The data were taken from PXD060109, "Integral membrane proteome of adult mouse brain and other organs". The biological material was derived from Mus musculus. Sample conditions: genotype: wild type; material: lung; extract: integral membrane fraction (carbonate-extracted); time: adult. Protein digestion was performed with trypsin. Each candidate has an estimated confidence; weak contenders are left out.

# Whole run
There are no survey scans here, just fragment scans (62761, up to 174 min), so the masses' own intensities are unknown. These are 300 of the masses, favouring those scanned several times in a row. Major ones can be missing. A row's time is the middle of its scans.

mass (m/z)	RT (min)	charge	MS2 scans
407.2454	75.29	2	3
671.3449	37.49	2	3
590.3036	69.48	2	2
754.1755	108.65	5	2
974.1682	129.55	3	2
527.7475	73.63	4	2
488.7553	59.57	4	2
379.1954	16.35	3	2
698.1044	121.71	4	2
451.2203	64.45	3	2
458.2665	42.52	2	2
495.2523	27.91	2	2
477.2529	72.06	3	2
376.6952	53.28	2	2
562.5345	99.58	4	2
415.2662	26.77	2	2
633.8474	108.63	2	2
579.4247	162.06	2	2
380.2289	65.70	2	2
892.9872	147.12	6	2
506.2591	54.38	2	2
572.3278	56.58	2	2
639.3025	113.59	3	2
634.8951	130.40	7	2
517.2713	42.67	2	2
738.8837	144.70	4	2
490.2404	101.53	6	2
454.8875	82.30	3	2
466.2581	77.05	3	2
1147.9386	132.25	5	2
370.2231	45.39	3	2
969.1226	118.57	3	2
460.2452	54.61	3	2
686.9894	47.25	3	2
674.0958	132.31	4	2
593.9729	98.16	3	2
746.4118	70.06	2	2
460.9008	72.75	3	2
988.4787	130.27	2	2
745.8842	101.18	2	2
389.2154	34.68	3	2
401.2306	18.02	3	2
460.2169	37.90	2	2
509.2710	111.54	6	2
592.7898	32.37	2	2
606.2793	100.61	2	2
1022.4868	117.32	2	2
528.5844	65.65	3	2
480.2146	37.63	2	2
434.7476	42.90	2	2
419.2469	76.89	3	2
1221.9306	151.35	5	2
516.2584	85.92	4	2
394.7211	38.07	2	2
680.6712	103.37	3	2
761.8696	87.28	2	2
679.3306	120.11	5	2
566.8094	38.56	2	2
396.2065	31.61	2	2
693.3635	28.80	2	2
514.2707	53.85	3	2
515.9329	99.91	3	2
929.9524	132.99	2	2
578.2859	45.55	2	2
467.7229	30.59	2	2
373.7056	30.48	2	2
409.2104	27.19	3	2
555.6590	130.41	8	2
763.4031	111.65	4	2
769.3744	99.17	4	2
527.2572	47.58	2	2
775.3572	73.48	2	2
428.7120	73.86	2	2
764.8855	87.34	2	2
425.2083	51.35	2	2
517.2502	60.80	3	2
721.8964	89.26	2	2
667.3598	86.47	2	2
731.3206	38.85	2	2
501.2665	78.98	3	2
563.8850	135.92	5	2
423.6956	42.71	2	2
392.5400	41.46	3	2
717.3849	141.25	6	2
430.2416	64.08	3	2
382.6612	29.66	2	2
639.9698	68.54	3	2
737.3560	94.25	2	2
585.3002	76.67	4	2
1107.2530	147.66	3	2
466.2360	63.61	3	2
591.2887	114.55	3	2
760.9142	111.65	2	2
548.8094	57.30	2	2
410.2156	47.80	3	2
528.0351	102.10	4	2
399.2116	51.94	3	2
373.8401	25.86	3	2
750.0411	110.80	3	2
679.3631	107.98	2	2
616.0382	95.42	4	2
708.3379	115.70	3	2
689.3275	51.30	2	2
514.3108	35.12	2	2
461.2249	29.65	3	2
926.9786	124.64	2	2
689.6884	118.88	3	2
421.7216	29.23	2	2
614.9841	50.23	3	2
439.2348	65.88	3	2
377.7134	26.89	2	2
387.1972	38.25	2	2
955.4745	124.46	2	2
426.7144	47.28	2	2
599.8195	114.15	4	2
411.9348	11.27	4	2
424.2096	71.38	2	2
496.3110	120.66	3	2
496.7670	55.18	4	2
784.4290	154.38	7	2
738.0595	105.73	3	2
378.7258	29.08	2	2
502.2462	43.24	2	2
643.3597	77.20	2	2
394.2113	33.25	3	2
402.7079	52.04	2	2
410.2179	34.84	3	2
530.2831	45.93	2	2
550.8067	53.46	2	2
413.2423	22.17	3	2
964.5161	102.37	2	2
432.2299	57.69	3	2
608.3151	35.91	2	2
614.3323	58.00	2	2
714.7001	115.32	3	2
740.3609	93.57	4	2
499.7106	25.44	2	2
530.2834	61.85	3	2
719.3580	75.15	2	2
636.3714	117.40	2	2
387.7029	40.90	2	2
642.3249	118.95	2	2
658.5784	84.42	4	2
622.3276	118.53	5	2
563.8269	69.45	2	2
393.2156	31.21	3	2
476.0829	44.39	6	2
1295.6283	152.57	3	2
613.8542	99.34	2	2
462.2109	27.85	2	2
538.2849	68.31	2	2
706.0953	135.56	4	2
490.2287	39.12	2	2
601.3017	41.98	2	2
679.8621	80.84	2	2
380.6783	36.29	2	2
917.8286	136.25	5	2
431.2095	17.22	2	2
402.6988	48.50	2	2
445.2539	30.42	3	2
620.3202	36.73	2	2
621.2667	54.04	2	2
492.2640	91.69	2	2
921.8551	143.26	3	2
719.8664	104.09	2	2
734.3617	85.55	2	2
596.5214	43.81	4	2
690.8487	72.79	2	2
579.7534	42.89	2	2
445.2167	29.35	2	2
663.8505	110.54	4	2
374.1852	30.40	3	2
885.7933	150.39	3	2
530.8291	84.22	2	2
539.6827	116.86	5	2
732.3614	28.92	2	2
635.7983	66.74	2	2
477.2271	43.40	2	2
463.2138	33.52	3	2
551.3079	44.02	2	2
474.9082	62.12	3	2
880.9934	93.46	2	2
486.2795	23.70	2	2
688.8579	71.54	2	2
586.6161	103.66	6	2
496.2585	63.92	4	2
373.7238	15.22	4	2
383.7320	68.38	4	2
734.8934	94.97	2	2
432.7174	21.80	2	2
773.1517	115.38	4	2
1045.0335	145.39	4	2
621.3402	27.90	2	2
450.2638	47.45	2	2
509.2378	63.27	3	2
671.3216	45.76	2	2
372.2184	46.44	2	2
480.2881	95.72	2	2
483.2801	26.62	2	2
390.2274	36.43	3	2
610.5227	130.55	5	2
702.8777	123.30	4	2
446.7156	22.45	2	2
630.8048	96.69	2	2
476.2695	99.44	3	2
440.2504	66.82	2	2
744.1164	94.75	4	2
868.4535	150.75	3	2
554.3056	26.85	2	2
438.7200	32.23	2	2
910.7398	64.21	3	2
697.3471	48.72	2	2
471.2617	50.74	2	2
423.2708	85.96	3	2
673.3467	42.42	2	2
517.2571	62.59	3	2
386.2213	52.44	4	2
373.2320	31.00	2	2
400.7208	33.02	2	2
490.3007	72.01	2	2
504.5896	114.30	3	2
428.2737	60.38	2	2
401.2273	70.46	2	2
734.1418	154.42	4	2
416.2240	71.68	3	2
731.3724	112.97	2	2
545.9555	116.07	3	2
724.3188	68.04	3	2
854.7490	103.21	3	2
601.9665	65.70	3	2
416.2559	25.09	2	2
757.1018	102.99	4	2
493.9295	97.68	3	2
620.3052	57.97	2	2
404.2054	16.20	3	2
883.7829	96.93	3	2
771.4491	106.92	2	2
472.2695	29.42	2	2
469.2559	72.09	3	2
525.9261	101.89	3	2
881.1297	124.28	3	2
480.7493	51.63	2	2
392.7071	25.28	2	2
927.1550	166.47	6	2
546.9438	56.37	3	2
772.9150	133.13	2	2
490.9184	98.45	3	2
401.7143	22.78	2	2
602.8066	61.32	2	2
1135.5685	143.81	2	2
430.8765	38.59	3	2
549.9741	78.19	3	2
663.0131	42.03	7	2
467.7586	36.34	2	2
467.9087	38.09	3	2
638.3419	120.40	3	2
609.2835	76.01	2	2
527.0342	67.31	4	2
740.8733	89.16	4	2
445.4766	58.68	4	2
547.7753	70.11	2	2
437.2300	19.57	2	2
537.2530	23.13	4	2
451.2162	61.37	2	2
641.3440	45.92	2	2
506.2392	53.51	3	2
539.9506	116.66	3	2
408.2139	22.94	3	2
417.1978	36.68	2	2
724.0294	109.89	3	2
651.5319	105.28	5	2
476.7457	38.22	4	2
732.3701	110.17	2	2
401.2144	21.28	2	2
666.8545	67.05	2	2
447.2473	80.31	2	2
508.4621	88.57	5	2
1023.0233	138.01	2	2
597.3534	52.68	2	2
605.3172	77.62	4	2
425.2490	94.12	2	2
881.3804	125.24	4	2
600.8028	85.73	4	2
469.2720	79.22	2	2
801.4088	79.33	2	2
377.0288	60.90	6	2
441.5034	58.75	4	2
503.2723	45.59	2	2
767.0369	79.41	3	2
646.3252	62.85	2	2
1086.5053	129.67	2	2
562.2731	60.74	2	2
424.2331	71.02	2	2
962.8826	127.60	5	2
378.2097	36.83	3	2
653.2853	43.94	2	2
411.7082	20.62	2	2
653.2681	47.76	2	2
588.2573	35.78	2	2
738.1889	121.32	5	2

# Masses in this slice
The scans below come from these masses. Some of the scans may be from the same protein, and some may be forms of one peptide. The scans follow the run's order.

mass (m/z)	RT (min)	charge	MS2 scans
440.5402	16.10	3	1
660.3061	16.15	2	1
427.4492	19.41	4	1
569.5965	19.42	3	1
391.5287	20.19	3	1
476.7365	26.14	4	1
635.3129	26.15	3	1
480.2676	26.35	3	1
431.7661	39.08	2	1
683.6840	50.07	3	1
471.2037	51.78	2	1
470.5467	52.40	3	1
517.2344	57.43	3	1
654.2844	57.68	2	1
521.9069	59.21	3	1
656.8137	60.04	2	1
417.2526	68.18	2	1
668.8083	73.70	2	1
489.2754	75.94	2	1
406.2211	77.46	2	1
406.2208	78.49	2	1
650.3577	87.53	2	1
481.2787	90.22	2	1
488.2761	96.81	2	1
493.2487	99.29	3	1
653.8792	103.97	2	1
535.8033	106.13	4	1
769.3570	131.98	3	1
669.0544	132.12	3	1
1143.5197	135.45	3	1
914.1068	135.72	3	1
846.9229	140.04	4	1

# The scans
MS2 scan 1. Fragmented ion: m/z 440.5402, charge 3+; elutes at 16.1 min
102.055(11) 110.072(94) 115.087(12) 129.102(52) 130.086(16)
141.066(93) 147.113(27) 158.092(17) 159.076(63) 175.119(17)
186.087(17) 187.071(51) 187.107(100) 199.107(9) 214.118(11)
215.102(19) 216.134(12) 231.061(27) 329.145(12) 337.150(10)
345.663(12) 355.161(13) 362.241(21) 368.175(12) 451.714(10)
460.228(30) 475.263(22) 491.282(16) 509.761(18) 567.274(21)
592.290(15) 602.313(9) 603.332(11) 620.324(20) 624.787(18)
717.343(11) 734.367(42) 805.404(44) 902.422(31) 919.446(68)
Assignments: 147.113 y1, 362.241 y3, 491.282 y4, 620.324 y5, 734.367 y6, 805.404 y7, 919.446 y8, 460.228 y8^2+, 509.761 y9^2+, 567.274 y10^2+, 624.787 y11^2+, 187.071 b2, 129.102 y1-H2O, 130.086 y1-NH3, 602.313 y5-H2O, 717.343 y6-NH3, 902.422 y8-NH3, 451.714 y8-NH3^2+, 159.076 a2, 158.092 int. NA-CO, 186.087 int. NA, 187.107 int. DV-CO, 214.118 int. VN, 215.102 int. DV, 216.134 int. SK, 231.061 int. DD, 329.145 int. DVN, 102.055 imm. E
Suggested sequence: ADDVNANEESKK (near certain)
From: Lymphatic vessel endothelial hyaluronic acid receptor 1 (Lyve1, Q8BHC0)

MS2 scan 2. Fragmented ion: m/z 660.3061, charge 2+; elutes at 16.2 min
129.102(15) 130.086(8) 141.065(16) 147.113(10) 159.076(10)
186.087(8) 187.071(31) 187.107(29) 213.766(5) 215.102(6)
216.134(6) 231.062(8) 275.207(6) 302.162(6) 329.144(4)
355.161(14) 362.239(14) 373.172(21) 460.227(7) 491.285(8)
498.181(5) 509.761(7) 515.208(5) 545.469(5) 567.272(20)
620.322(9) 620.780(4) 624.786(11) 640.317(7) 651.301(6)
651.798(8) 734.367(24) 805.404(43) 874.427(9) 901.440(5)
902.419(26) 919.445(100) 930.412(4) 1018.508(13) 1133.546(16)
Same neutral mass as scan 1, at another charge and at about the same time. Shared peaks include scan 1's y5, y6, y7, y8, y8^2+, y9^2+, y10^2+ and y11^2+.
Assignments: 147.113 y1, 275.207 y2, 362.239 y3, 491.285 y4, 620.322 y5, 734.367 y6, 805.404 y7, 919.445 y8, 460.227 y8^2+, 1018.508 y9, 509.761 y9^2+, 1133.546 y10, 567.272 y10^2+, 624.786 y11^2+, 187.071 b2, 515.208 b5, 129.102 y1-H2O, 130.086 y1-NH3, 901.440 y8-H2O, 902.419 y8-NH3, 498.181 b5-NH3, 159.076 a2, 651.301 precursor-H2O^2+, 651.798 precursor-NH3^2+, 186.087 int. NA, 187.107 int. DV-CO, 215.102 int. DV, 216.134 int. SK, 231.062 int. DD, 329.144 int. DVN
Suggested sequence: ADDVNANEESKK (near certain)
From: Lymphatic vessel endothelial hyaluronic acid receptor 1 (Lyve1, Q8BHC0)

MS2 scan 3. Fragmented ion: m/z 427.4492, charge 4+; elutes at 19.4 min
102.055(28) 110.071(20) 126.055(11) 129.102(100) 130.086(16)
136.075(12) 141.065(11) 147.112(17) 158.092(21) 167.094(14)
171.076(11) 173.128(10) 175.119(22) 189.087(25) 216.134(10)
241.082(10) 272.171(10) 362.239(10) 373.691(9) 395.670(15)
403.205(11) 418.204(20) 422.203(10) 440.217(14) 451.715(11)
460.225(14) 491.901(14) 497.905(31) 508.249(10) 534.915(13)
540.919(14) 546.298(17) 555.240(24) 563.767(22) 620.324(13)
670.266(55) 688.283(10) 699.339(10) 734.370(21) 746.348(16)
Compared with scan 1, this peptide measures about 387.17 Da heavier. Shared peaks include that scan's y1, y3, y5 and y6.
Assignments: 147.112 y1, 362.239 y3, 620.324 y5, 734.370 y6, 403.205 y7^2+, 688.283 b6, 129.102 y1-H2O, 130.086 y1-NH3, 451.715 y8-H2O^2+, 241.082 b2-H2O, 440.217 b4-H2O, 555.240 b5-H2O, 670.266 b6-H2O, 102.055 a1
Suggested sequence: EEKADDVN(deam)ANEESKK (likely); alternatively EEKADDVNANEESKK via the M+1 peak (long shot)
A deamidated peptide is hard to tell from a heavier isotope of the unmodified one.
From: Lymphatic vessel endothelial hyaluronic acid receptor 1 (Lyve1, Q8BHC0)

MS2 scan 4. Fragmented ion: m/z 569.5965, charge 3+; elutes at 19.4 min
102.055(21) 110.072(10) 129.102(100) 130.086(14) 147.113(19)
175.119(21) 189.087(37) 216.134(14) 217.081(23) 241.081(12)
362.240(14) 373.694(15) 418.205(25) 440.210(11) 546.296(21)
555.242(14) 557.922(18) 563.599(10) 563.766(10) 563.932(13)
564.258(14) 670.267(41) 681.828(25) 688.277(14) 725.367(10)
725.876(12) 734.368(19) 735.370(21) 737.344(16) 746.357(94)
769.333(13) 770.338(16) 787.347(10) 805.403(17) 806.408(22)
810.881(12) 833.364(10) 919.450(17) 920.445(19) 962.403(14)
Relative to scan 1, the neutral mass is about 387.17 Da heavier. The peaks in common include that scan's y1, y3, y6 and y7.
Assignments: 147.113 y1, 362.240 y3, 734.368 y6, 805.403 y7, 688.277 b6, 787.347 b7, 129.102 y1-H2O, 130.086 y1-NH3, 241.081 b2-H2O, 440.210 b4-H2O, 555.242 b5-H2O, 670.267 b6-H2O, 769.333 b7-H2O, 102.055 a1
Suggested sequence: EEKADDVN(deam)ANEESKK (likely); alternatively EEKADDVNANEESKK via the M+1 peak (long shot)
A deamidated peptide is hard to tell from a heavier isotope of the unmodified one.
From: Lymphatic vessel endothelial hyaluronic acid receptor 1 (Lyve1, Q8BHC0)

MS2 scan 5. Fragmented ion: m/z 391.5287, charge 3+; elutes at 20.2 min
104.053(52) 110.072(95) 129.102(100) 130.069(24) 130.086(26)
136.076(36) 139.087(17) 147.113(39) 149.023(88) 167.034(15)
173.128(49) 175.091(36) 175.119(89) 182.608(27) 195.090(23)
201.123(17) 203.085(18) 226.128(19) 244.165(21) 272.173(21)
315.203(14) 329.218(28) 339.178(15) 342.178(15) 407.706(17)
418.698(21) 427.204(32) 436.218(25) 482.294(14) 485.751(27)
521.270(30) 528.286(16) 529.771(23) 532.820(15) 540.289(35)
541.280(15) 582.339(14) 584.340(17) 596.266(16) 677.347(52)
Assignments: 175.119 y1, 427.204 y3, 540.289 y4, 677.347 y5, 339.178 y5^2+, 407.706 y6^2+, 436.218 y7^2+, 485.751 y8^2+, 521.270 y9^2+, 203.085 b2, 175.091 a2, 195.090 int. GH, 104.053 imm. M, 110.072 imm. H
Suggested sequence: MAVGHHIHDR (near certain)
From: Myeloid leukemia factor 1 (Mlf1, Q9QWV4)

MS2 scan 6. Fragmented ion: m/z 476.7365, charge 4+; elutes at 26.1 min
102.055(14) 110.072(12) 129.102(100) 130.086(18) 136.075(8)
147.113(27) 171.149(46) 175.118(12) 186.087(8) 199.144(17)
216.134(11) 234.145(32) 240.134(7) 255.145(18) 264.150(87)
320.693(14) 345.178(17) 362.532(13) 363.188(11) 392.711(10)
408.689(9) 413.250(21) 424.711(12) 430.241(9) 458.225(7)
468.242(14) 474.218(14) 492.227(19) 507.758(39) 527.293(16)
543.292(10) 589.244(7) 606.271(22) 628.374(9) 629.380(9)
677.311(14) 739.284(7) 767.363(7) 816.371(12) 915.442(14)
Assignments: 147.113 y1, 234.145 y2, 363.188 y3, 492.227 y4, 606.271 y5, 677.311 y6, 199.144 b2, 507.758 b9^2+, 129.102 y1-H2O, 130.086 y1-NH3, 216.134 y2-H2O, 345.178 y3-H2O, 474.218 y4-H2O, 589.244 y5-NH3, 171.149 a2, 458.225 int. EEKA, 102.055 imm. E
Suggested sequence: VVKEEKADDVNANEESK (near certain)
From: Lymphatic vessel endothelial hyaluronic acid receptor 1 (Lyve1, Q8BHC0)

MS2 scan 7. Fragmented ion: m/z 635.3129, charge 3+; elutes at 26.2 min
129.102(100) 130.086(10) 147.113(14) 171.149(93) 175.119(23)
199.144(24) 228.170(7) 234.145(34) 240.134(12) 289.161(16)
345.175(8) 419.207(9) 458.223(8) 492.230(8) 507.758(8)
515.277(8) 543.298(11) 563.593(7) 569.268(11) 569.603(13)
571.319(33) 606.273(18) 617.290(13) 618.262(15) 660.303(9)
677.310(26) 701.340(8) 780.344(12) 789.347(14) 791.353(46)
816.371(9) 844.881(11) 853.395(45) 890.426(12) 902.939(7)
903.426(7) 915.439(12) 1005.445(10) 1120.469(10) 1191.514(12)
The same neutral mass as scan 6, in a different charge state and at about the same time. The peaks in common include scan 6's b2, b9^2+, y1, y2, y4, y5 and y6.
Assignments: 147.113 y1, 234.145 y2, 492.230 y4, 606.273 y5, 677.310 y6, 791.353 y7, 890.426 y8, 1005.445 y9, 1120.469 y10, 1191.514 y11, 660.303 y12^2+, 789.347 y14^2+, 853.395 y15^2+, 569.268 y15^3+, 902.939 y16^2+, 199.144 b2, 507.758 b9^2+, 129.102 y1-H2O, 130.086 y1-NH3, 345.175 y3-H2O, 780.344 y14-H2O^2+, 844.881 y15-NH3^2+, 171.149 a2, 228.170 int. VK, 458.223 int. EEKA, 569.603 y15^3+ isotope
Suggested sequence: VVKEEKADDVNANEESK (near certain)
From: Lymphatic vessel endothelial hyaluronic acid receptor 1 (Lyve1, Q8BHC0)

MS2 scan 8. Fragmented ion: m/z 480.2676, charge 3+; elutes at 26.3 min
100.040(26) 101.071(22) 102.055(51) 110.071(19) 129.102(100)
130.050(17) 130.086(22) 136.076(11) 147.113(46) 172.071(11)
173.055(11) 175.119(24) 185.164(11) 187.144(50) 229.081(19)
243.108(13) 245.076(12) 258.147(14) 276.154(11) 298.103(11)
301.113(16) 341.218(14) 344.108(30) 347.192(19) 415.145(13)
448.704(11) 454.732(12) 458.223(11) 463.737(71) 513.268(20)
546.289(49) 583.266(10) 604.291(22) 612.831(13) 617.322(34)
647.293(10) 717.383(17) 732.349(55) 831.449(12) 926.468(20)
Assignments: 147.113 y1, 341.218 y3, 612.831 y11^2+, 129.102 y1-H2O, 130.086 y1-NH3, 187.144 a2, 102.055 imm. E
Suggested sequence: TIKNPEEAKSPPK (very likely)
From: Lymphatic vessel endothelial hyaluronic acid receptor 1 (Lyve1, Q8BHC0)

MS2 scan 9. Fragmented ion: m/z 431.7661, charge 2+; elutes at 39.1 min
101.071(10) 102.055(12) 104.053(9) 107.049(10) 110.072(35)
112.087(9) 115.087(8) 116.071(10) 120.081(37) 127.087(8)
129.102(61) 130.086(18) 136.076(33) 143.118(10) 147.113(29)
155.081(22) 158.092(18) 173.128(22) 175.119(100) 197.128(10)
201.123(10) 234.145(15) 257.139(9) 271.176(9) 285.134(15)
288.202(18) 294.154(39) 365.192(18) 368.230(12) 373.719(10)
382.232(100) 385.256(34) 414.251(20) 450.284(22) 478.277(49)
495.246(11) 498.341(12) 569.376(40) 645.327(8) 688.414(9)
Assignments: 175.119 y1, 288.202 y2, 385.256 y3, 498.341 y4, 569.376 y5, 382.232 y6^2+, 294.154 b2, 365.192 b3, 478.277 b4, 688.414 b6, 158.092 y1-NH3, 271.176 y2-NH3, 368.230 y3-NH3, 373.719 y6-NH3^2+, 450.284 a4, 110.072 imm. H, 112.087 imm. R-NH3
Suggested sequence: VH(cam)AIPLR (very likely)
From: Guanine nucleotide-binding protein G(I)/G(S)/G(T) subunit beta-2 (Gnb2, P62880) (or a close relative)

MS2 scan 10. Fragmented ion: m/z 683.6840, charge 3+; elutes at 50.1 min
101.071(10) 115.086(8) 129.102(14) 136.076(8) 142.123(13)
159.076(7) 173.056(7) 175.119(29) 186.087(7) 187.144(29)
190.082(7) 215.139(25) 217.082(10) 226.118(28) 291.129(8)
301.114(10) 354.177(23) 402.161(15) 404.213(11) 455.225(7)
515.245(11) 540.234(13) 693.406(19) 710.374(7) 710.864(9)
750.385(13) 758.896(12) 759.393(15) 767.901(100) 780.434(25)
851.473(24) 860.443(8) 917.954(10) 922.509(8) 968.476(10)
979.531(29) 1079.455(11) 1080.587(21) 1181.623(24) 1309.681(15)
Assignments: nothing assigned
Suggested sequence: no confident match

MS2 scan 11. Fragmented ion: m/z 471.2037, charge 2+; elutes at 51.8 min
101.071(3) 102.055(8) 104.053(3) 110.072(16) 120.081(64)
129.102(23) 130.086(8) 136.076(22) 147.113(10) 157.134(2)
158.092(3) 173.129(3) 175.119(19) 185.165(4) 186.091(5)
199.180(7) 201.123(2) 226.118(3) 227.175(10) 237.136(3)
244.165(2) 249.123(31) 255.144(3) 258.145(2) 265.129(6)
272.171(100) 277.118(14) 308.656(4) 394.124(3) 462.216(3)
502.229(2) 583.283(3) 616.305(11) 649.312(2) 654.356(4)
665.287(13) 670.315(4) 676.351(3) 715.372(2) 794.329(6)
Assignments: 175.119 y1, 272.171 y2, 502.229 y4, 665.287 y5, 794.329 y6, 277.118 b2, 158.092 y1-NH3, 255.144 y2-NH3, 249.123 a2, 394.124 int. YDD, 102.055 imm. E, 120.081 imm. F, 136.076 imm. Y
Suggested sequence: FEYDDPR (near certain)
From: Cytochrome P450 (Cyp2d22, Q9JKY7)

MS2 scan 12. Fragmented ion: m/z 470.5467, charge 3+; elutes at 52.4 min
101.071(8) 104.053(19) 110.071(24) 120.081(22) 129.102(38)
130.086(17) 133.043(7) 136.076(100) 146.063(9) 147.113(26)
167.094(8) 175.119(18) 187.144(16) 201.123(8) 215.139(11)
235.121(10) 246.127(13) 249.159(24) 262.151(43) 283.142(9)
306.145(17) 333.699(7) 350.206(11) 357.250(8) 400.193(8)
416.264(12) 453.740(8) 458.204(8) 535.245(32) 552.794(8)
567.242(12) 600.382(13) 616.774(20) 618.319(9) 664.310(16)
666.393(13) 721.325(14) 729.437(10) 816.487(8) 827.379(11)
Assignments: 175.119 y1, 262.151 y2, 535.245 y5, 721.325 y6, 458.204 y7^2+, 567.242 y9^2+, 249.159 a2, 104.053 imm. M, 110.071 imm. H, 136.076 imm. Y
Suggested sequence: IYAM(ox)H(cam)WGTDSR (likely)
From: Guanine nucleotide-binding protein G(I)/G(S)/G(T) subunit beta-2 (Gnb2, P62880) (or a close relative), if the peptide is right

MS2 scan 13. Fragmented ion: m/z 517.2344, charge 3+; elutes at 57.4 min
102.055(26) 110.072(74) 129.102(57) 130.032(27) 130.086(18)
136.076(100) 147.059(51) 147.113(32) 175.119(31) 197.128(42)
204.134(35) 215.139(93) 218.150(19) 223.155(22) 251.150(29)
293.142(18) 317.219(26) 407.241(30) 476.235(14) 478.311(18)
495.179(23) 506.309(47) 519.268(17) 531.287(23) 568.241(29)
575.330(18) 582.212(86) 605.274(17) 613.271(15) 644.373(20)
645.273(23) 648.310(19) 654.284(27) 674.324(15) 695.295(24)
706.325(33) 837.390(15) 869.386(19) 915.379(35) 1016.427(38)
Assignments: 175.119 y1, 495.179 y3, 582.212 y4, 695.295 y5, 915.379 y7, 1016.427 y8, 654.284 y11^2+, 568.241 y9-H2O^2+, 645.273 y11-H2O^2+, 674.324 b7-H2O, 837.390 b8-H2O, 102.055 a1, 215.139 a2, 613.271 int. PGHTGY, 110.072 imm. H, 136.076 imm. Y
Suggested sequence: ELPGHTGYLSC(cam)C(cam)R (near certain)
From: Guanine nucleotide-binding protein G(I)/G(S)/G(T) subunit beta-2 (Gnb2, P62880) (or a close relative)
Probably mixed in: RQYAEQELEQVR [z=3] - 519.268 b4, 531.287 y4, 644.373 y5, 648.310 b5

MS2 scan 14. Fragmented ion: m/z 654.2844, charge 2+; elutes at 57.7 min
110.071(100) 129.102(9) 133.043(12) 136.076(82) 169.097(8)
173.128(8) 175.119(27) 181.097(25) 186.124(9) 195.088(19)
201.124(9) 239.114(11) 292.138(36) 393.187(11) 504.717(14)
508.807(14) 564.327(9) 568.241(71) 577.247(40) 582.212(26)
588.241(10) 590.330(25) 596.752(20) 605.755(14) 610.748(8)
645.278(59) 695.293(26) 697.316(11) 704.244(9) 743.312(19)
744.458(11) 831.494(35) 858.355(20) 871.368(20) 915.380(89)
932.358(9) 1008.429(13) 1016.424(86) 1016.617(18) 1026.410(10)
Relative to scan 13, this peptide measures about 242.13 Da lighter. Recurring here: that scan's y1, y4, y5, y7 and y8.
Assignments: 175.119 y1, 582.212 y4, 695.293 y5, 858.355 y6, 915.380 y7, 1016.424 y8, 577.247 y9^2+, 605.755 y10^2+, 292.138 b3, 393.187 b4, 568.241 y9-H2O^2+, 596.752 y10-H2O^2+, 645.278 precursor-H2O^2+, 173.128 int. LS-CO, 195.088 int. GH, 201.124 int. LS, 239.114 int. HT, 110.071 imm. H, 133.043 imm. C(cam), 136.076 imm. Y
Suggested sequence: PGHTGYLSC(cam)C(cam)R (near certain)
From: Guanine nucleotide-binding protein G(I)/G(S)/G(T) subunit beta-2 (Gnb2, P62880) (or a close relative)

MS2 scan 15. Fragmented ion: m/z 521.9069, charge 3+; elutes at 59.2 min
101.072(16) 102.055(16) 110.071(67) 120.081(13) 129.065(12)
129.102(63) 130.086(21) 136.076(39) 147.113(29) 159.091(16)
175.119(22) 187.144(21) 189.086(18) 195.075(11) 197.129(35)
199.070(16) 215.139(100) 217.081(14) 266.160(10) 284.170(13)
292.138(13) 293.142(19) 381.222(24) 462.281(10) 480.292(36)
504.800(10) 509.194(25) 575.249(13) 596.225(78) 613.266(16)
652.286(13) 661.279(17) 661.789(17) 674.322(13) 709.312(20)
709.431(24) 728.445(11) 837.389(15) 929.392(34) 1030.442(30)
Compared with scan 13, this peptide measures about 14.02 Da heavier. The peaks in common include scan 13's y1. Moved by the same mass: that scan's y3 to 509.194, y4 to 596.225, y5 to 709.312, y7 to 929.392, y8 to 1030.442.
Assignments: 175.119 y1, 509.194 y3, 596.225 y4, 709.312 y5, 929.392 y7, 1030.442 y8, 575.249 y9-H2O^2+, 652.286 y11-H2O^2+, 674.322 b7-H2O, 837.389 b8-H2O, 102.055 a1, 215.139 a2, 292.138 int. PGH, 110.071 imm. H, 136.076 imm. Y
Suggested sequence: ELPGHTGYLSC(cam)C(pam)R (very likely)
From: Guanine nucleotide-binding protein G(I)/G(S)/G(T) subunit beta-2 (Gnb2, P62880) (or a close relative)

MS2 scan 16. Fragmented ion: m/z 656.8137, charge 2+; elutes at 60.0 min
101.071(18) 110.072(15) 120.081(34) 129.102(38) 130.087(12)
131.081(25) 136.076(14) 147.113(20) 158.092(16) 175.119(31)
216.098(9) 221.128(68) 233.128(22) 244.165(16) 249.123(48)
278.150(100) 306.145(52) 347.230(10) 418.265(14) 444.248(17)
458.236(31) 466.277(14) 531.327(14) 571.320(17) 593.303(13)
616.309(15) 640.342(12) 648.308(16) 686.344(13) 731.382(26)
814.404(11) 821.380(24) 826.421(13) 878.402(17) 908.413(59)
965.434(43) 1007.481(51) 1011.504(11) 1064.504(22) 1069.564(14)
Assignments: 147.113 y1, 347.230 y3, 418.265 y4, 821.380 y7, 878.402 y8, 965.434 y9, 1064.504 y10, 249.123 b2, 129.102 y1-H2O, 130.087 y1-NH3, 221.128 a2, 216.098 int. SGA, 120.081 imm. F
Suggested sequence: TFVSGAC(cam)D(cam)ASIK (likely)
From: Guanine nucleotide-binding protein G(I)/G(S)/G(T) subunit beta-2 (Gnb2, P62880), if the peptide is right

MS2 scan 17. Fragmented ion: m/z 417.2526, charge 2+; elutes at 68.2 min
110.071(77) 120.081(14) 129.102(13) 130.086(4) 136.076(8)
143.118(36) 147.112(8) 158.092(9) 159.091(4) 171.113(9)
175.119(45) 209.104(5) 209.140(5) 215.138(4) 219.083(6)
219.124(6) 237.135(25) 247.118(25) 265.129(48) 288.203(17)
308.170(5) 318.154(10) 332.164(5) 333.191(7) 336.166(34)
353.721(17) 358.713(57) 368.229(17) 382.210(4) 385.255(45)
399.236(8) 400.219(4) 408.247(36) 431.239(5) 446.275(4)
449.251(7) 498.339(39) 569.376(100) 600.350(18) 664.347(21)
Relative to scan 9, this peptide measures about 29.03 Da lighter. The peaks in common include scan 9's y1, y2, y3, y4 and y5. Shifted by that mass: that scan's b2 to 265.129, b3 to 336.166, b4 to 449.251.
Assignments: 175.119 y1, 288.203 y2, 385.255 y3, 498.339 y4, 569.376 y5, 353.721 y6^2+, 265.129 b2, 336.166 b3, 449.251 b4, 158.092 y1-NH3, 368.229 y3-NH3, 247.118 b2-H2O, 318.154 b3-H2O, 431.239 b4-H2O, 237.135 a2, 308.170 a3, 408.247 precursor-H2O^2+, 209.104 int. HA, 110.071 imm. H
Suggested sequence: (fo)-VHAIPLR (very likely)
From: Guanine nucleotide-binding protein G(I)/G(S)/G(T) subunit beta-2 (Gnb2, P62880) (or a close relative)

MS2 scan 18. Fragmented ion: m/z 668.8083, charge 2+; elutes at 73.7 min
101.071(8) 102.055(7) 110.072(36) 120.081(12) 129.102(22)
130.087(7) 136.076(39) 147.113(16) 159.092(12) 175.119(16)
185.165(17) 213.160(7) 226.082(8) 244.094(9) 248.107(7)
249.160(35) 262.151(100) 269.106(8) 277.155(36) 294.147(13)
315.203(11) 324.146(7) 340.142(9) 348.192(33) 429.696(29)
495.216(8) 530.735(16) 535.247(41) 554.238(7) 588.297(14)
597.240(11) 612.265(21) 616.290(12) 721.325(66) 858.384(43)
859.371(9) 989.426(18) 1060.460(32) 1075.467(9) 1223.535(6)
Assignments: 175.119 y1, 262.151 y2, 535.247 y5, 721.325 y6, 858.384 y7, 429.696 y7^2+, 989.426 y8, 495.216 y8^2+, 1060.460 y9, 530.735 y9^2+, 1223.535 y10, 612.265 y10^2+, 277.155 b2, 348.192 b3, 616.290 b5, 1075.467 b9, 249.160 a2, 588.297 a5, 269.106 int. MH, 324.146 int. HW, 340.142 int. AMH, 110.072 imm. H, 136.076 imm. Y, 159.092 imm. W
Suggested sequence: IYAMHWGTDSR (near certain)
From: Guanine nucleotide-binding protein G(I)/G(S)/G(T) subunit beta-2 (Gnb2, P62880) (or a close relative)

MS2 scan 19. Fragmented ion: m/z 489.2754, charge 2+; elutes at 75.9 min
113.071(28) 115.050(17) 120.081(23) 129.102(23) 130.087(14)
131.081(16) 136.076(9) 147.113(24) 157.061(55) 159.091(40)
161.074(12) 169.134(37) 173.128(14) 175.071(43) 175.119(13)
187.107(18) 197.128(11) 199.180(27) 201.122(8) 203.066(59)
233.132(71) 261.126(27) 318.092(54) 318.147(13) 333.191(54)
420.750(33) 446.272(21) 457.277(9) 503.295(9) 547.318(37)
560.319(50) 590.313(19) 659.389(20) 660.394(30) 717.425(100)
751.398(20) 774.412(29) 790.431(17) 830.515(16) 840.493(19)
Assignments: 175.119 y1, 333.191 y3, 446.272 y4, 547.318 y5, 717.425 y7, 830.515 y8, 261.126 b2, 318.147 b3, 197.128 b2-CH4SO, 233.132 a2, 457.277 precursor-CH4SO^2+
Suggested sequence: M(ox)LGLTLASR (near certain)
From: Lymphatic vessel endothelial hyaluronic acid receptor 1 (Lyve1, Q8BHC0)
Probably mixed in: SDDVGGLWK [z=2] - 147.113 y1, 203.066 b2, 318.092 b3, 503.295 y4, 560.319 y5, 659.389 y6, 774.412 y7

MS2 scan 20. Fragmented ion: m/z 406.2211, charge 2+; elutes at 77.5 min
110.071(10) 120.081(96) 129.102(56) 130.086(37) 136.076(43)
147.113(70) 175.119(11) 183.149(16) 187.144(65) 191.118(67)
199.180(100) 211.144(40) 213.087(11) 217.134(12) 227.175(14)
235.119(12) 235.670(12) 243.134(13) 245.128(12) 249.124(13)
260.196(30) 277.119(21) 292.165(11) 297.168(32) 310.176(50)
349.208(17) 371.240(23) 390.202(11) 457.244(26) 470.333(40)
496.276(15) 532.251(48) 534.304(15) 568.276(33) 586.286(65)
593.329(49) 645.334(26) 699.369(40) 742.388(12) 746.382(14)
Assignments: 147.113 y1, 349.208 y3, 496.276 y4, 593.329 y5, 297.168 y5^2+, 129.102 y1-H2O, 130.086 y1-NH3, 191.118 a2, 120.081 imm. F
Suggested sequence: AFPFTTK (very likely)
From: Lymphatic vessel endothelial hyaluronic acid receptor 1 (Lyve1, Q8BHC0)

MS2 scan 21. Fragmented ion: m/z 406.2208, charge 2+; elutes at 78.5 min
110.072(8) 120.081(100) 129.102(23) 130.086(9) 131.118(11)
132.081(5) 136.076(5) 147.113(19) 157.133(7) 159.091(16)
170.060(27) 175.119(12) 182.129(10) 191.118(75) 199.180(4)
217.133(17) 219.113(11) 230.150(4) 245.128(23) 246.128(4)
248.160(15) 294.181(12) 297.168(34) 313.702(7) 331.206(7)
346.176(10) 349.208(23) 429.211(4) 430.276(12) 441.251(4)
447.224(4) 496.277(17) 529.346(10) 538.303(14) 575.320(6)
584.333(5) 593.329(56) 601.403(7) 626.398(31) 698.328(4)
The same precursor as scan 20. Recurring here: that scan's y1, y3, y4, y5 and y5^2+.
Assignments: 147.113 y1, 248.160 y2, 349.208 y3, 496.277 y4, 593.329 y5, 297.168 y5^2+, 219.113 b2, 129.102 y1-H2O, 130.086 y1-NH3, 230.150 y2-H2O, 575.320 y5-H2O, 191.118 a2, 217.133 int. FP-CO, 245.128 int. FP, 346.176 int. PFT, 447.224 int. PFTT, 120.081 imm. F
Suggested sequence: AFPFTTK (near certain)
From: Lymphatic vessel endothelial hyaluronic acid receptor 1 (Lyve1, Q8BHC0)
Probably mixed in: WPVVGVR [z=2] - 175.119 y1, 331.206 y3, 430.276 y4, 529.346 y5, 626.398 y6

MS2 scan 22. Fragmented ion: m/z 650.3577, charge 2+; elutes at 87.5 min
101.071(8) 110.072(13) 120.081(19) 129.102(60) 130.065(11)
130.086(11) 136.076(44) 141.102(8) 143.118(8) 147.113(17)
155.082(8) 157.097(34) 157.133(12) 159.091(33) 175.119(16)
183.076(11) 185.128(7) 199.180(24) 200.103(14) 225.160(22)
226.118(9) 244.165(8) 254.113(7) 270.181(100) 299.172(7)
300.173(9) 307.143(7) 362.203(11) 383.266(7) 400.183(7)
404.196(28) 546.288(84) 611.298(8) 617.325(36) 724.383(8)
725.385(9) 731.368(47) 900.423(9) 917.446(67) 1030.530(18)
Assignments: 147.113 y1, 362.203 y3, 546.288 y5, 617.325 y6, 731.368 y7, 917.446 y8, 1030.530 y9, 157.097 b2, 270.181 b3, 383.266 b4, 130.086 y1-NH3, 900.423 y8-NH3, 129.102 a2, 400.183 int. PSSQ, 101.071 imm. Q, 159.091 imm. W
Suggested sequence: GVLIWNAPSSQK (near certain)
From: Lymphatic vessel endothelial hyaluronic acid receptor 1 (Lyve1, Q8BHC0)

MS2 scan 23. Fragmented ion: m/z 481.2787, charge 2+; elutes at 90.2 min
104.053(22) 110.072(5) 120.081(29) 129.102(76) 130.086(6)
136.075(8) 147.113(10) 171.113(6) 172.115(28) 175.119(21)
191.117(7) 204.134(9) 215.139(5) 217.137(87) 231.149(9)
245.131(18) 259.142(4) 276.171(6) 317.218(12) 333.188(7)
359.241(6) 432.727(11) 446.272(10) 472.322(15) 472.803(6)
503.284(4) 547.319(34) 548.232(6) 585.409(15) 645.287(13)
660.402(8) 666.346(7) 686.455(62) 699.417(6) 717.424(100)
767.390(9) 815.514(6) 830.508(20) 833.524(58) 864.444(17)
Against scan 19, the neutral mass is about 15.99 Da lighter. The peaks in common include scan 19's y1, y3, y4, y5, y7 and y8. Moved by the same mass: scan 19's b2 to 245.131.
Assignments: 175.119 y1, 333.188 y3, 446.272 y4, 547.319 y5, 660.402 y6, 717.424 y7, 830.508 y8, 245.131 b2, 699.417 y7-H2O, 217.137 a2, 171.113 int. LG, 215.139 int. LT, 104.053 imm. M
Suggested sequence: MLGLTLASR (near certain)
From: Lymphatic vessel endothelial hyaluronic acid receptor 1 (Lyve1, Q8BHC0)
Probably mixed in: KFTLLALR [z=2] - 276.171 b2, 359.241 y3, 472.322 y4, 585.409 y5, 686.455 y6, 833.524 y7

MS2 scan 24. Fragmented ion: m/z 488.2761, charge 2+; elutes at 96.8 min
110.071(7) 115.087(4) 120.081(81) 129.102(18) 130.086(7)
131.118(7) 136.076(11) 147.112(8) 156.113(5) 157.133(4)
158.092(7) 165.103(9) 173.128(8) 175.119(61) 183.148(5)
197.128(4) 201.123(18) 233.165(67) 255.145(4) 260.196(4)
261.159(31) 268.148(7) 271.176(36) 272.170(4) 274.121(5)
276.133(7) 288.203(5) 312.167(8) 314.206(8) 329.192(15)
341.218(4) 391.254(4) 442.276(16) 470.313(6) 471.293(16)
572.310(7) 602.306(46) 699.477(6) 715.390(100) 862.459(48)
Assignments: 175.119 y1, 272.170 y2, 329.192 y3, 442.276 y4, 602.306 y5, 715.390 y6, 862.459 y7, 261.159 b2, 158.092 y1-NH3, 255.145 y2-NH3, 312.167 y3-NH3, 233.165 a2, 274.121 int. LC(cam), 120.081 imm. F
Suggested sequence: IFLC(cam)LGPR (near certain)
From: Solute carrier family 12 member 9 (Slc12a9, Q99MR3)

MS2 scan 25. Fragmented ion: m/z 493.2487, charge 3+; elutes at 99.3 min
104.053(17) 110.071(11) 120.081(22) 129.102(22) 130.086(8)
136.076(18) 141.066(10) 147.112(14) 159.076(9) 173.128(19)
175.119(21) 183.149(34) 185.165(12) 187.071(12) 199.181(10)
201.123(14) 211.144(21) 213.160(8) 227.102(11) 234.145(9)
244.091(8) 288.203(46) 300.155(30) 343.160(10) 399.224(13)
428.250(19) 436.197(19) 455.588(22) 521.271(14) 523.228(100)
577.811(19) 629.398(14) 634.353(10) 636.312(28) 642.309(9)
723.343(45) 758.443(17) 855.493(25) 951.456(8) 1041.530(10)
Assignments: 175.119 y1, 436.197 y3, 523.228 y4, 636.312 y5, 723.343 y6, 951.456 y8, 187.071 b2, 300.155 b3, 399.224 b4, 642.309 b6, 159.076 a2, 343.160 int. VQD
Suggested sequence: ADLVQDLSISTC(cam)R (near certain)
From: Lymphatic vessel endothelial hyaluronic acid receptor 1 (Lyve1, Q8BHC0)

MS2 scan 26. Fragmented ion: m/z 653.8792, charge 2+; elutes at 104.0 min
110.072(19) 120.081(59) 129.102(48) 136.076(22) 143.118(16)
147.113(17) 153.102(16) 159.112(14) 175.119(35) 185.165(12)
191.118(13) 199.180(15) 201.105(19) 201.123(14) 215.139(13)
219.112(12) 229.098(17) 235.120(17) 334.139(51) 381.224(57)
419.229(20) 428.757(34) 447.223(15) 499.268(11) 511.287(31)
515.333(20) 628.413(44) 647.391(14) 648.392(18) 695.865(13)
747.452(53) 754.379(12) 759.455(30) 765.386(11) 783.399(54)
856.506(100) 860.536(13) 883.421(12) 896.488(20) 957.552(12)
Assignments: 147.113 y1, 381.224 y3, 747.452 y7, 860.536 y8, 219.112 b2, 334.139 b3, 447.223 b4, 129.102 y1-H2O, 201.105 b2-H2O, 191.118 a2, 419.229 a4, 110.072 imm. H, 120.081 imm. F
Suggested sequence: FADILPLGVPHK (near certain)
From: Cytochrome P450 (Cyp2d22, Q9JKY7)

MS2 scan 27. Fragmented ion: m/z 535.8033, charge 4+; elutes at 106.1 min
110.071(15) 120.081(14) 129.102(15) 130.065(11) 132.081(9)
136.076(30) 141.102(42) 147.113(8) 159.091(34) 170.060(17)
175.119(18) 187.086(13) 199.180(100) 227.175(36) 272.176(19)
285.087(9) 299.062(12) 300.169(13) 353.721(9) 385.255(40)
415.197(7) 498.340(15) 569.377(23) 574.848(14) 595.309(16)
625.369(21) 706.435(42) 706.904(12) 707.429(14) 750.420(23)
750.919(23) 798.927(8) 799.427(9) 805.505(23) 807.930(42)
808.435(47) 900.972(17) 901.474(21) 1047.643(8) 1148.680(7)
Relative to scan 9, this peptide measures about 1277.67 Da heavier. Recurring here: scan 9's y1, y3, y4 and y5.
Assignments: 175.119 y1, 385.255 y3, 498.340 y4, 569.377 y5, 706.435 y6, 353.721 y6^2+, 805.505 y7, 1047.643 y9, 1148.680 y10, 574.848 y10^2+, 625.369 y11^2+, 706.904 y12^2+, 750.420 y13^2+, 807.930 y14^2+, 900.972 y15^2+, 227.175 b2, 798.927 y14-H2O^2+, 799.427 y14-NH3^2+, 199.180 a2, 272.176 int. IW-CO, 300.169 int. IW, 415.197 int. IWD, 110.071 imm. H, 136.076 imm. Y, 159.091 imm. W, 750.919 y13^2+ isotope, 808.435 y14^2+ isotope, 901.474 y15^2+ isotope
Suggested sequence: LIIWDSYTTNKVHAIPLR (near certain)
From: Guanine nucleotide-binding protein G(I)/G(S)/G(T) subunit beta-2 (Gnb2, P62880) (or a close relative)

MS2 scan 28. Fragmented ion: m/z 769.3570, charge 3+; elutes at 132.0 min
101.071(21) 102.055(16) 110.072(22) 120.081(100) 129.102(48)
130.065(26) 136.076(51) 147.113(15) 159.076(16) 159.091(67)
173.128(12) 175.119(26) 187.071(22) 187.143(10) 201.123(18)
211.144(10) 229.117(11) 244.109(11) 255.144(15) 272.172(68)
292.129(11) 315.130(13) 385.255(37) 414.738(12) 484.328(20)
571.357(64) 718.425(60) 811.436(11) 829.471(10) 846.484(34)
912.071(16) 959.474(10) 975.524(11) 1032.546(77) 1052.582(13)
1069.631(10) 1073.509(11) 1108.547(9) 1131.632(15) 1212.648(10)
Assignments: 175.119 y1, 272.172 y2, 385.255 y3, 484.328 y4, 571.357 y5, 718.425 y6, 846.484 y7, 975.524 y8, 1032.546 y9, 292.129 b3, 255.144 y2-NH3, 414.738 y7-H2O^2+, 159.076 int. GE-CO, 187.071 int. GE, 211.144 int. IP, 244.109 int. GW, 315.130 int. GEQ, 101.071 imm. Q, 102.055 imm. E, 120.081 imm. F, 136.076 imm. Y, 159.091 imm. W
Suggested sequence: SGFETC(cam)SYGWVGEQFSVIPR (near certain)
From: Lymphatic vessel endothelial hyaluronic acid receptor 1 (Lyve1, Q8BHC0)

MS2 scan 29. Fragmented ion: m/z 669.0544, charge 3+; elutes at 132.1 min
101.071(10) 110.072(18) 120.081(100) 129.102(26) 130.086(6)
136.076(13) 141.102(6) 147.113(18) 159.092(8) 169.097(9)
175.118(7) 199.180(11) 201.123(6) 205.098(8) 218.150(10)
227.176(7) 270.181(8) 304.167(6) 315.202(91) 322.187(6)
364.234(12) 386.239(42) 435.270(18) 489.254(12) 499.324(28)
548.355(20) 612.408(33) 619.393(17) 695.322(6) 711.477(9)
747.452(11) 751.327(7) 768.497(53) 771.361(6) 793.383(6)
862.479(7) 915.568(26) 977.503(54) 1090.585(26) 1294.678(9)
Assignments: 147.113 y1, 218.150 y2, 315.202 y3, 386.239 y4, 499.324 y5, 612.408 y6, 711.477 y7, 768.497 y8, 915.568 y9, 227.176 b2, 364.234 b3, 435.270 b4, 548.355 b5, 619.393 b6, 747.452 b7, 862.479 b8, 977.503 b9, 489.254 b9^2+, 1090.585 b10, 1294.678 b12, 129.102 y1-H2O, 130.086 y1-NH3, 201.123 y2-NH3, 199.180 a2, 141.102 int. AP-CO, 169.097 int. AP, 205.098 int. FG, 270.181 int. GVI, 304.167 int. FGV, 322.187 int. LHA, 101.071 imm. Q, 110.072 imm. H, 120.081 imm. F
Suggested sequence: ILHALAQDDLFGVILAPAK (near certain)
From: Solute carrier family 12 member 9 (Slc12a9, Q99MR3)

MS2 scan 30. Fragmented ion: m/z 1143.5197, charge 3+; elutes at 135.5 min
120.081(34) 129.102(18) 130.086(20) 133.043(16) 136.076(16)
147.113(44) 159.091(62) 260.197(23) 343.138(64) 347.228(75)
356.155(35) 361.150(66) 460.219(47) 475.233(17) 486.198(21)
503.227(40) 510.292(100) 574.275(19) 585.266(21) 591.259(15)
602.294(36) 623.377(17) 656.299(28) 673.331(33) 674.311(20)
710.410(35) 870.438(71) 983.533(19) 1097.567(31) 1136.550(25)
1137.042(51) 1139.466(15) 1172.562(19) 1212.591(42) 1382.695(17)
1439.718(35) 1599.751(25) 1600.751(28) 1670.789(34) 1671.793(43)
Assignments: 147.113 y1, 260.197 y2, 347.228 y3, 510.292 y4, 623.377 y5, 710.410 y6, 870.438 y7, 1097.567 y9, 1212.591 y10, 1382.695 y12, 1439.718 y13, 1599.751 y14, 1670.789 y15, 1136.550 y21^2+, 361.150 b3, 460.219 b4, 591.259 b5, 129.102 y1-H2O, 130.086 y1-NH3, 343.138 b3-H2O, 1139.466 b10-H2O, 356.155 int. PSGN, 503.227 int. PSGNF, 602.294 int. PSGNFV, 120.081 imm. F, 133.043 imm. C(cam), 136.076 imm. Y, 159.091 imm. W, 1137.042 y21^2+ isotope, 1600.751 y14 isotope, 1671.793 y15 isotope
Suggested sequence: SSWVMTC(cam)AYAPSGNFVAC(cam)GGLDNIC(cam)SIYSLK (near certain)
From: Guanine nucleotide-binding protein G(I)/G(S)/G(T) subunit beta-2 (Gnb2, P62880)

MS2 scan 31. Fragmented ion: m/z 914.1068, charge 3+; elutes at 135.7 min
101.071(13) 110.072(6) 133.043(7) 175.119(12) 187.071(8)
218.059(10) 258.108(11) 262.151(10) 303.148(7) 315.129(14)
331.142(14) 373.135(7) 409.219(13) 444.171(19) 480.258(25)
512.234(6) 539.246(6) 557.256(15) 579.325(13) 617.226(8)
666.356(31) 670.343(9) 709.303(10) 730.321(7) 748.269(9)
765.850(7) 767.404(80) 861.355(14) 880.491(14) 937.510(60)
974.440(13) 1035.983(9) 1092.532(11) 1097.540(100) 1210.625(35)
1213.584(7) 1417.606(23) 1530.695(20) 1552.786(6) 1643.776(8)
Assignments: 175.119 y1, 262.151 y2, 409.219 y3, 480.258 y4, 579.325 y5, 666.356 y6, 767.404 y7, 880.491 y8, 937.510 y9, 1097.540 y10, 1210.625 y11, 1552.786 y14, 1035.983 y18^2+, 1092.532 y19^2+, 1213.584 y21^2+, 187.071 b2, 315.129 b3, 444.171 b4, 557.256 b5, 670.343 b6, 1417.606 b12, 709.303 b12^2+, 1530.695 b13, 765.850 b13^2+, 1643.776 b14, 539.246 b5-H2O, 218.059 int. C(cam)G, 258.108 int. QE, 331.142 int. IC(cam)G, 373.135 int. DQE, 101.071 imm. Q, 110.072 imm. H, 133.043 imm. C(cam)
Suggested sequence: ADQELLMYSHDNIIC(cam)GITSVAFSR (near certain)
From: Guanine nucleotide-binding protein G(I)/G(S)/G(T) subunit beta-2 (Gnb2, P62880)

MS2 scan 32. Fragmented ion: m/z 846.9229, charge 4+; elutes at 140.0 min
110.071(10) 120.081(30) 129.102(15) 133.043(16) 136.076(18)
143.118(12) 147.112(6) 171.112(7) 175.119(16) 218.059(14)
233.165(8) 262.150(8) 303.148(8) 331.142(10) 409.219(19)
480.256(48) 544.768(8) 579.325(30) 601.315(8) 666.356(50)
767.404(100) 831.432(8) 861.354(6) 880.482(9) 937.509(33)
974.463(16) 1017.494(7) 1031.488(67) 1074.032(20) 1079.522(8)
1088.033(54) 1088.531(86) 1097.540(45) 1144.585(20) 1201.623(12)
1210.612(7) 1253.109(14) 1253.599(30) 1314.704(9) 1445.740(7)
Compared with scan 31, the neutral mass is about 644.36 Da heavier. Recurring here: scan 31's y4, y5, y6, y7, y8, y9, y10 and y11. Shifted by that mass, divided by the ion's charge: that scan's b2 to 831.432 (b7 here), b4 to 1088.531 (b9 here), b5 to 1201.623 (b10 here), b6 to 1314.704 (b11 here), b12^2+ to 1031.488 (b17^2+ here).
Assignments: 175.119 y1, 262.150 y2, 409.219 y3, 480.256 y4, 579.325 y5, 666.356 y6, 767.404 y7, 880.482 y8, 937.509 y9, 1097.540 y10, 1210.612 y11, 831.432 b7, 1088.531 b9, 544.768 b9^2+, 1201.623 b10, 601.315 b10^2+, 1314.704 b11, 1445.740 b12, 974.463 b16^2+, 1031.488 b17^2+, 1088.033 b18^2+, 1144.585 b19^2+, 1253.109 b21^2+, 1079.522 y10-H2O, 233.165 a2, 143.118 int. GI-CO, 171.112 int. GI, 218.059 int. C(cam)G, 331.142 int. IC(cam)G, 110.071 imm. H, 120.081 imm. F, 133.043 imm. C(cam), 136.076 imm. Y
Suggested sequence: LFDLRADQELLMYSHDNIIC(cam)GITSVAFSR (near certain)
From: Guanine nucleotide-binding protein G(I)/G(S)/G(T) subunit beta-2 (Gnb2, P62880)

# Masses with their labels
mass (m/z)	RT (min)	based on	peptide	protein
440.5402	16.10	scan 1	ADDVNANEESKK	Lyve1
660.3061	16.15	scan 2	ADDVNANEESKK	Lyve1
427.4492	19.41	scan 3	EEKADDVN(deam)ANEESKK (uncertain)	Lyve1
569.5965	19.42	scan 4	EEKADDVN(deam)ANEESKK (uncertain)	Lyve1
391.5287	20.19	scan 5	MAVGHHIHDR	Mlf1
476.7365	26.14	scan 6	VVKEEKADDVNANEESK	Lyve1
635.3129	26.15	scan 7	VVKEEKADDVNANEESK	Lyve1
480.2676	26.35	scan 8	TIKNPEEAKSPPK	Lyve1
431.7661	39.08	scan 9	VH(cam)AIPLR	Gnb2 (or a close relative)
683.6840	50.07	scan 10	not assigned	-
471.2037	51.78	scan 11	FEYDDPR	Cyp2d22
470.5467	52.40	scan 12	IYAM(ox)H(cam)WGTDSR (uncertain)	Gnb2 (or a close relative), if the peptide is right
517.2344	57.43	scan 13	ELPGHTGYLSC(cam)C(cam)R	Gnb2 (or a close relative)
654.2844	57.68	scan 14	PGHTGYLSC(cam)C(cam)R	Gnb2 (or a close relative)
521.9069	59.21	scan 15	ELPGHTGYLSC(cam)C(pam)R	Gnb2 (or a close relative)
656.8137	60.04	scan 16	TFVSGAC(cam)D(cam)ASIK (uncertain)	Gnb2, if the peptide is right
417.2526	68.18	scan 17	(fo)-VHAIPLR	Gnb2 (or a close relative)
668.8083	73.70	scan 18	IYAMHWGTDSR	Gnb2 (or a close relative)
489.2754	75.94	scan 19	M(ox)LGLTLASR	Lyve1
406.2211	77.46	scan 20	AFPFTTK	Lyve1
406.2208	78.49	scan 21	AFPFTTK	Lyve1
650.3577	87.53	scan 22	GVLIWNAPSSQK	Lyve1
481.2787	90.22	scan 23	MLGLTLASR	Lyve1
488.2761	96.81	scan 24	IFLC(cam)LGPR	Slc12a9
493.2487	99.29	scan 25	ADLVQDLSISTC(cam)R	Lyve1
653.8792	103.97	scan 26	FADILPLGVPHK	Cyp2d22
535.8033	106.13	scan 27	LIIWDSYTTNKVHAIPLR	Gnb2 (or a close relative)
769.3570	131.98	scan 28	SGFETC(cam)SYGWVGEQFSVIPR	Lyve1
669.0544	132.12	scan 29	ILHALAQDDLFGVILAPAK	Slc12a9
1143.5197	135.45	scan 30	SSWVMTC(cam)AYAPSGNFVAC(cam)GGLDNIC(cam)SIYSLK	Gnb2
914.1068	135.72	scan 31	ADQELLMYSHDNIIC(cam)GITSVAFSR	Gnb2
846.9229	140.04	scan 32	LFDLRADQELLMYSHDNIIC(cam)GITSVAFSR	Gnb2

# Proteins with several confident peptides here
- Scans 1, 2, 3, 4, 6, 7, 8, 19, 20, 21, 22, 23, 25 and 28: 9 peptides of Lymphatic vessel endothelial hyaluronic acid receptor 1 (Lyve1, Q8BHC0). These scans cover residues 24-36, 62-70, 79-98, 111-122, 261-267 and 278-308 of its 318 residues.
- Scans 9, 13, 14, 15, 17, 18, 27, 30, 31 and 32: 8 peptides of Guanine nucleotide-binding protein G(I)/G(S)/G(T) subunit beta-2 (Gnb2, P62880). These scans cover residues 58-68, 79-127, 138-150 and 252-280 of its 340 residues. 5 of the peptides could also come from a close relative. Scans 12 and 16 may belong here too.
- Scans 11 and 26: 2 peptides of Cytochrome P450 (Cyp2d22, Q9JKY7). These scans cover residues 198-204 and 369-380 of its 500 residues.
- Scans 24 and 29: 2 peptides of Solute carrier family 12 member 9 (Slc12a9, Q99MR3). These scans cover residues 368-386 and 768-775 of its 914 residues.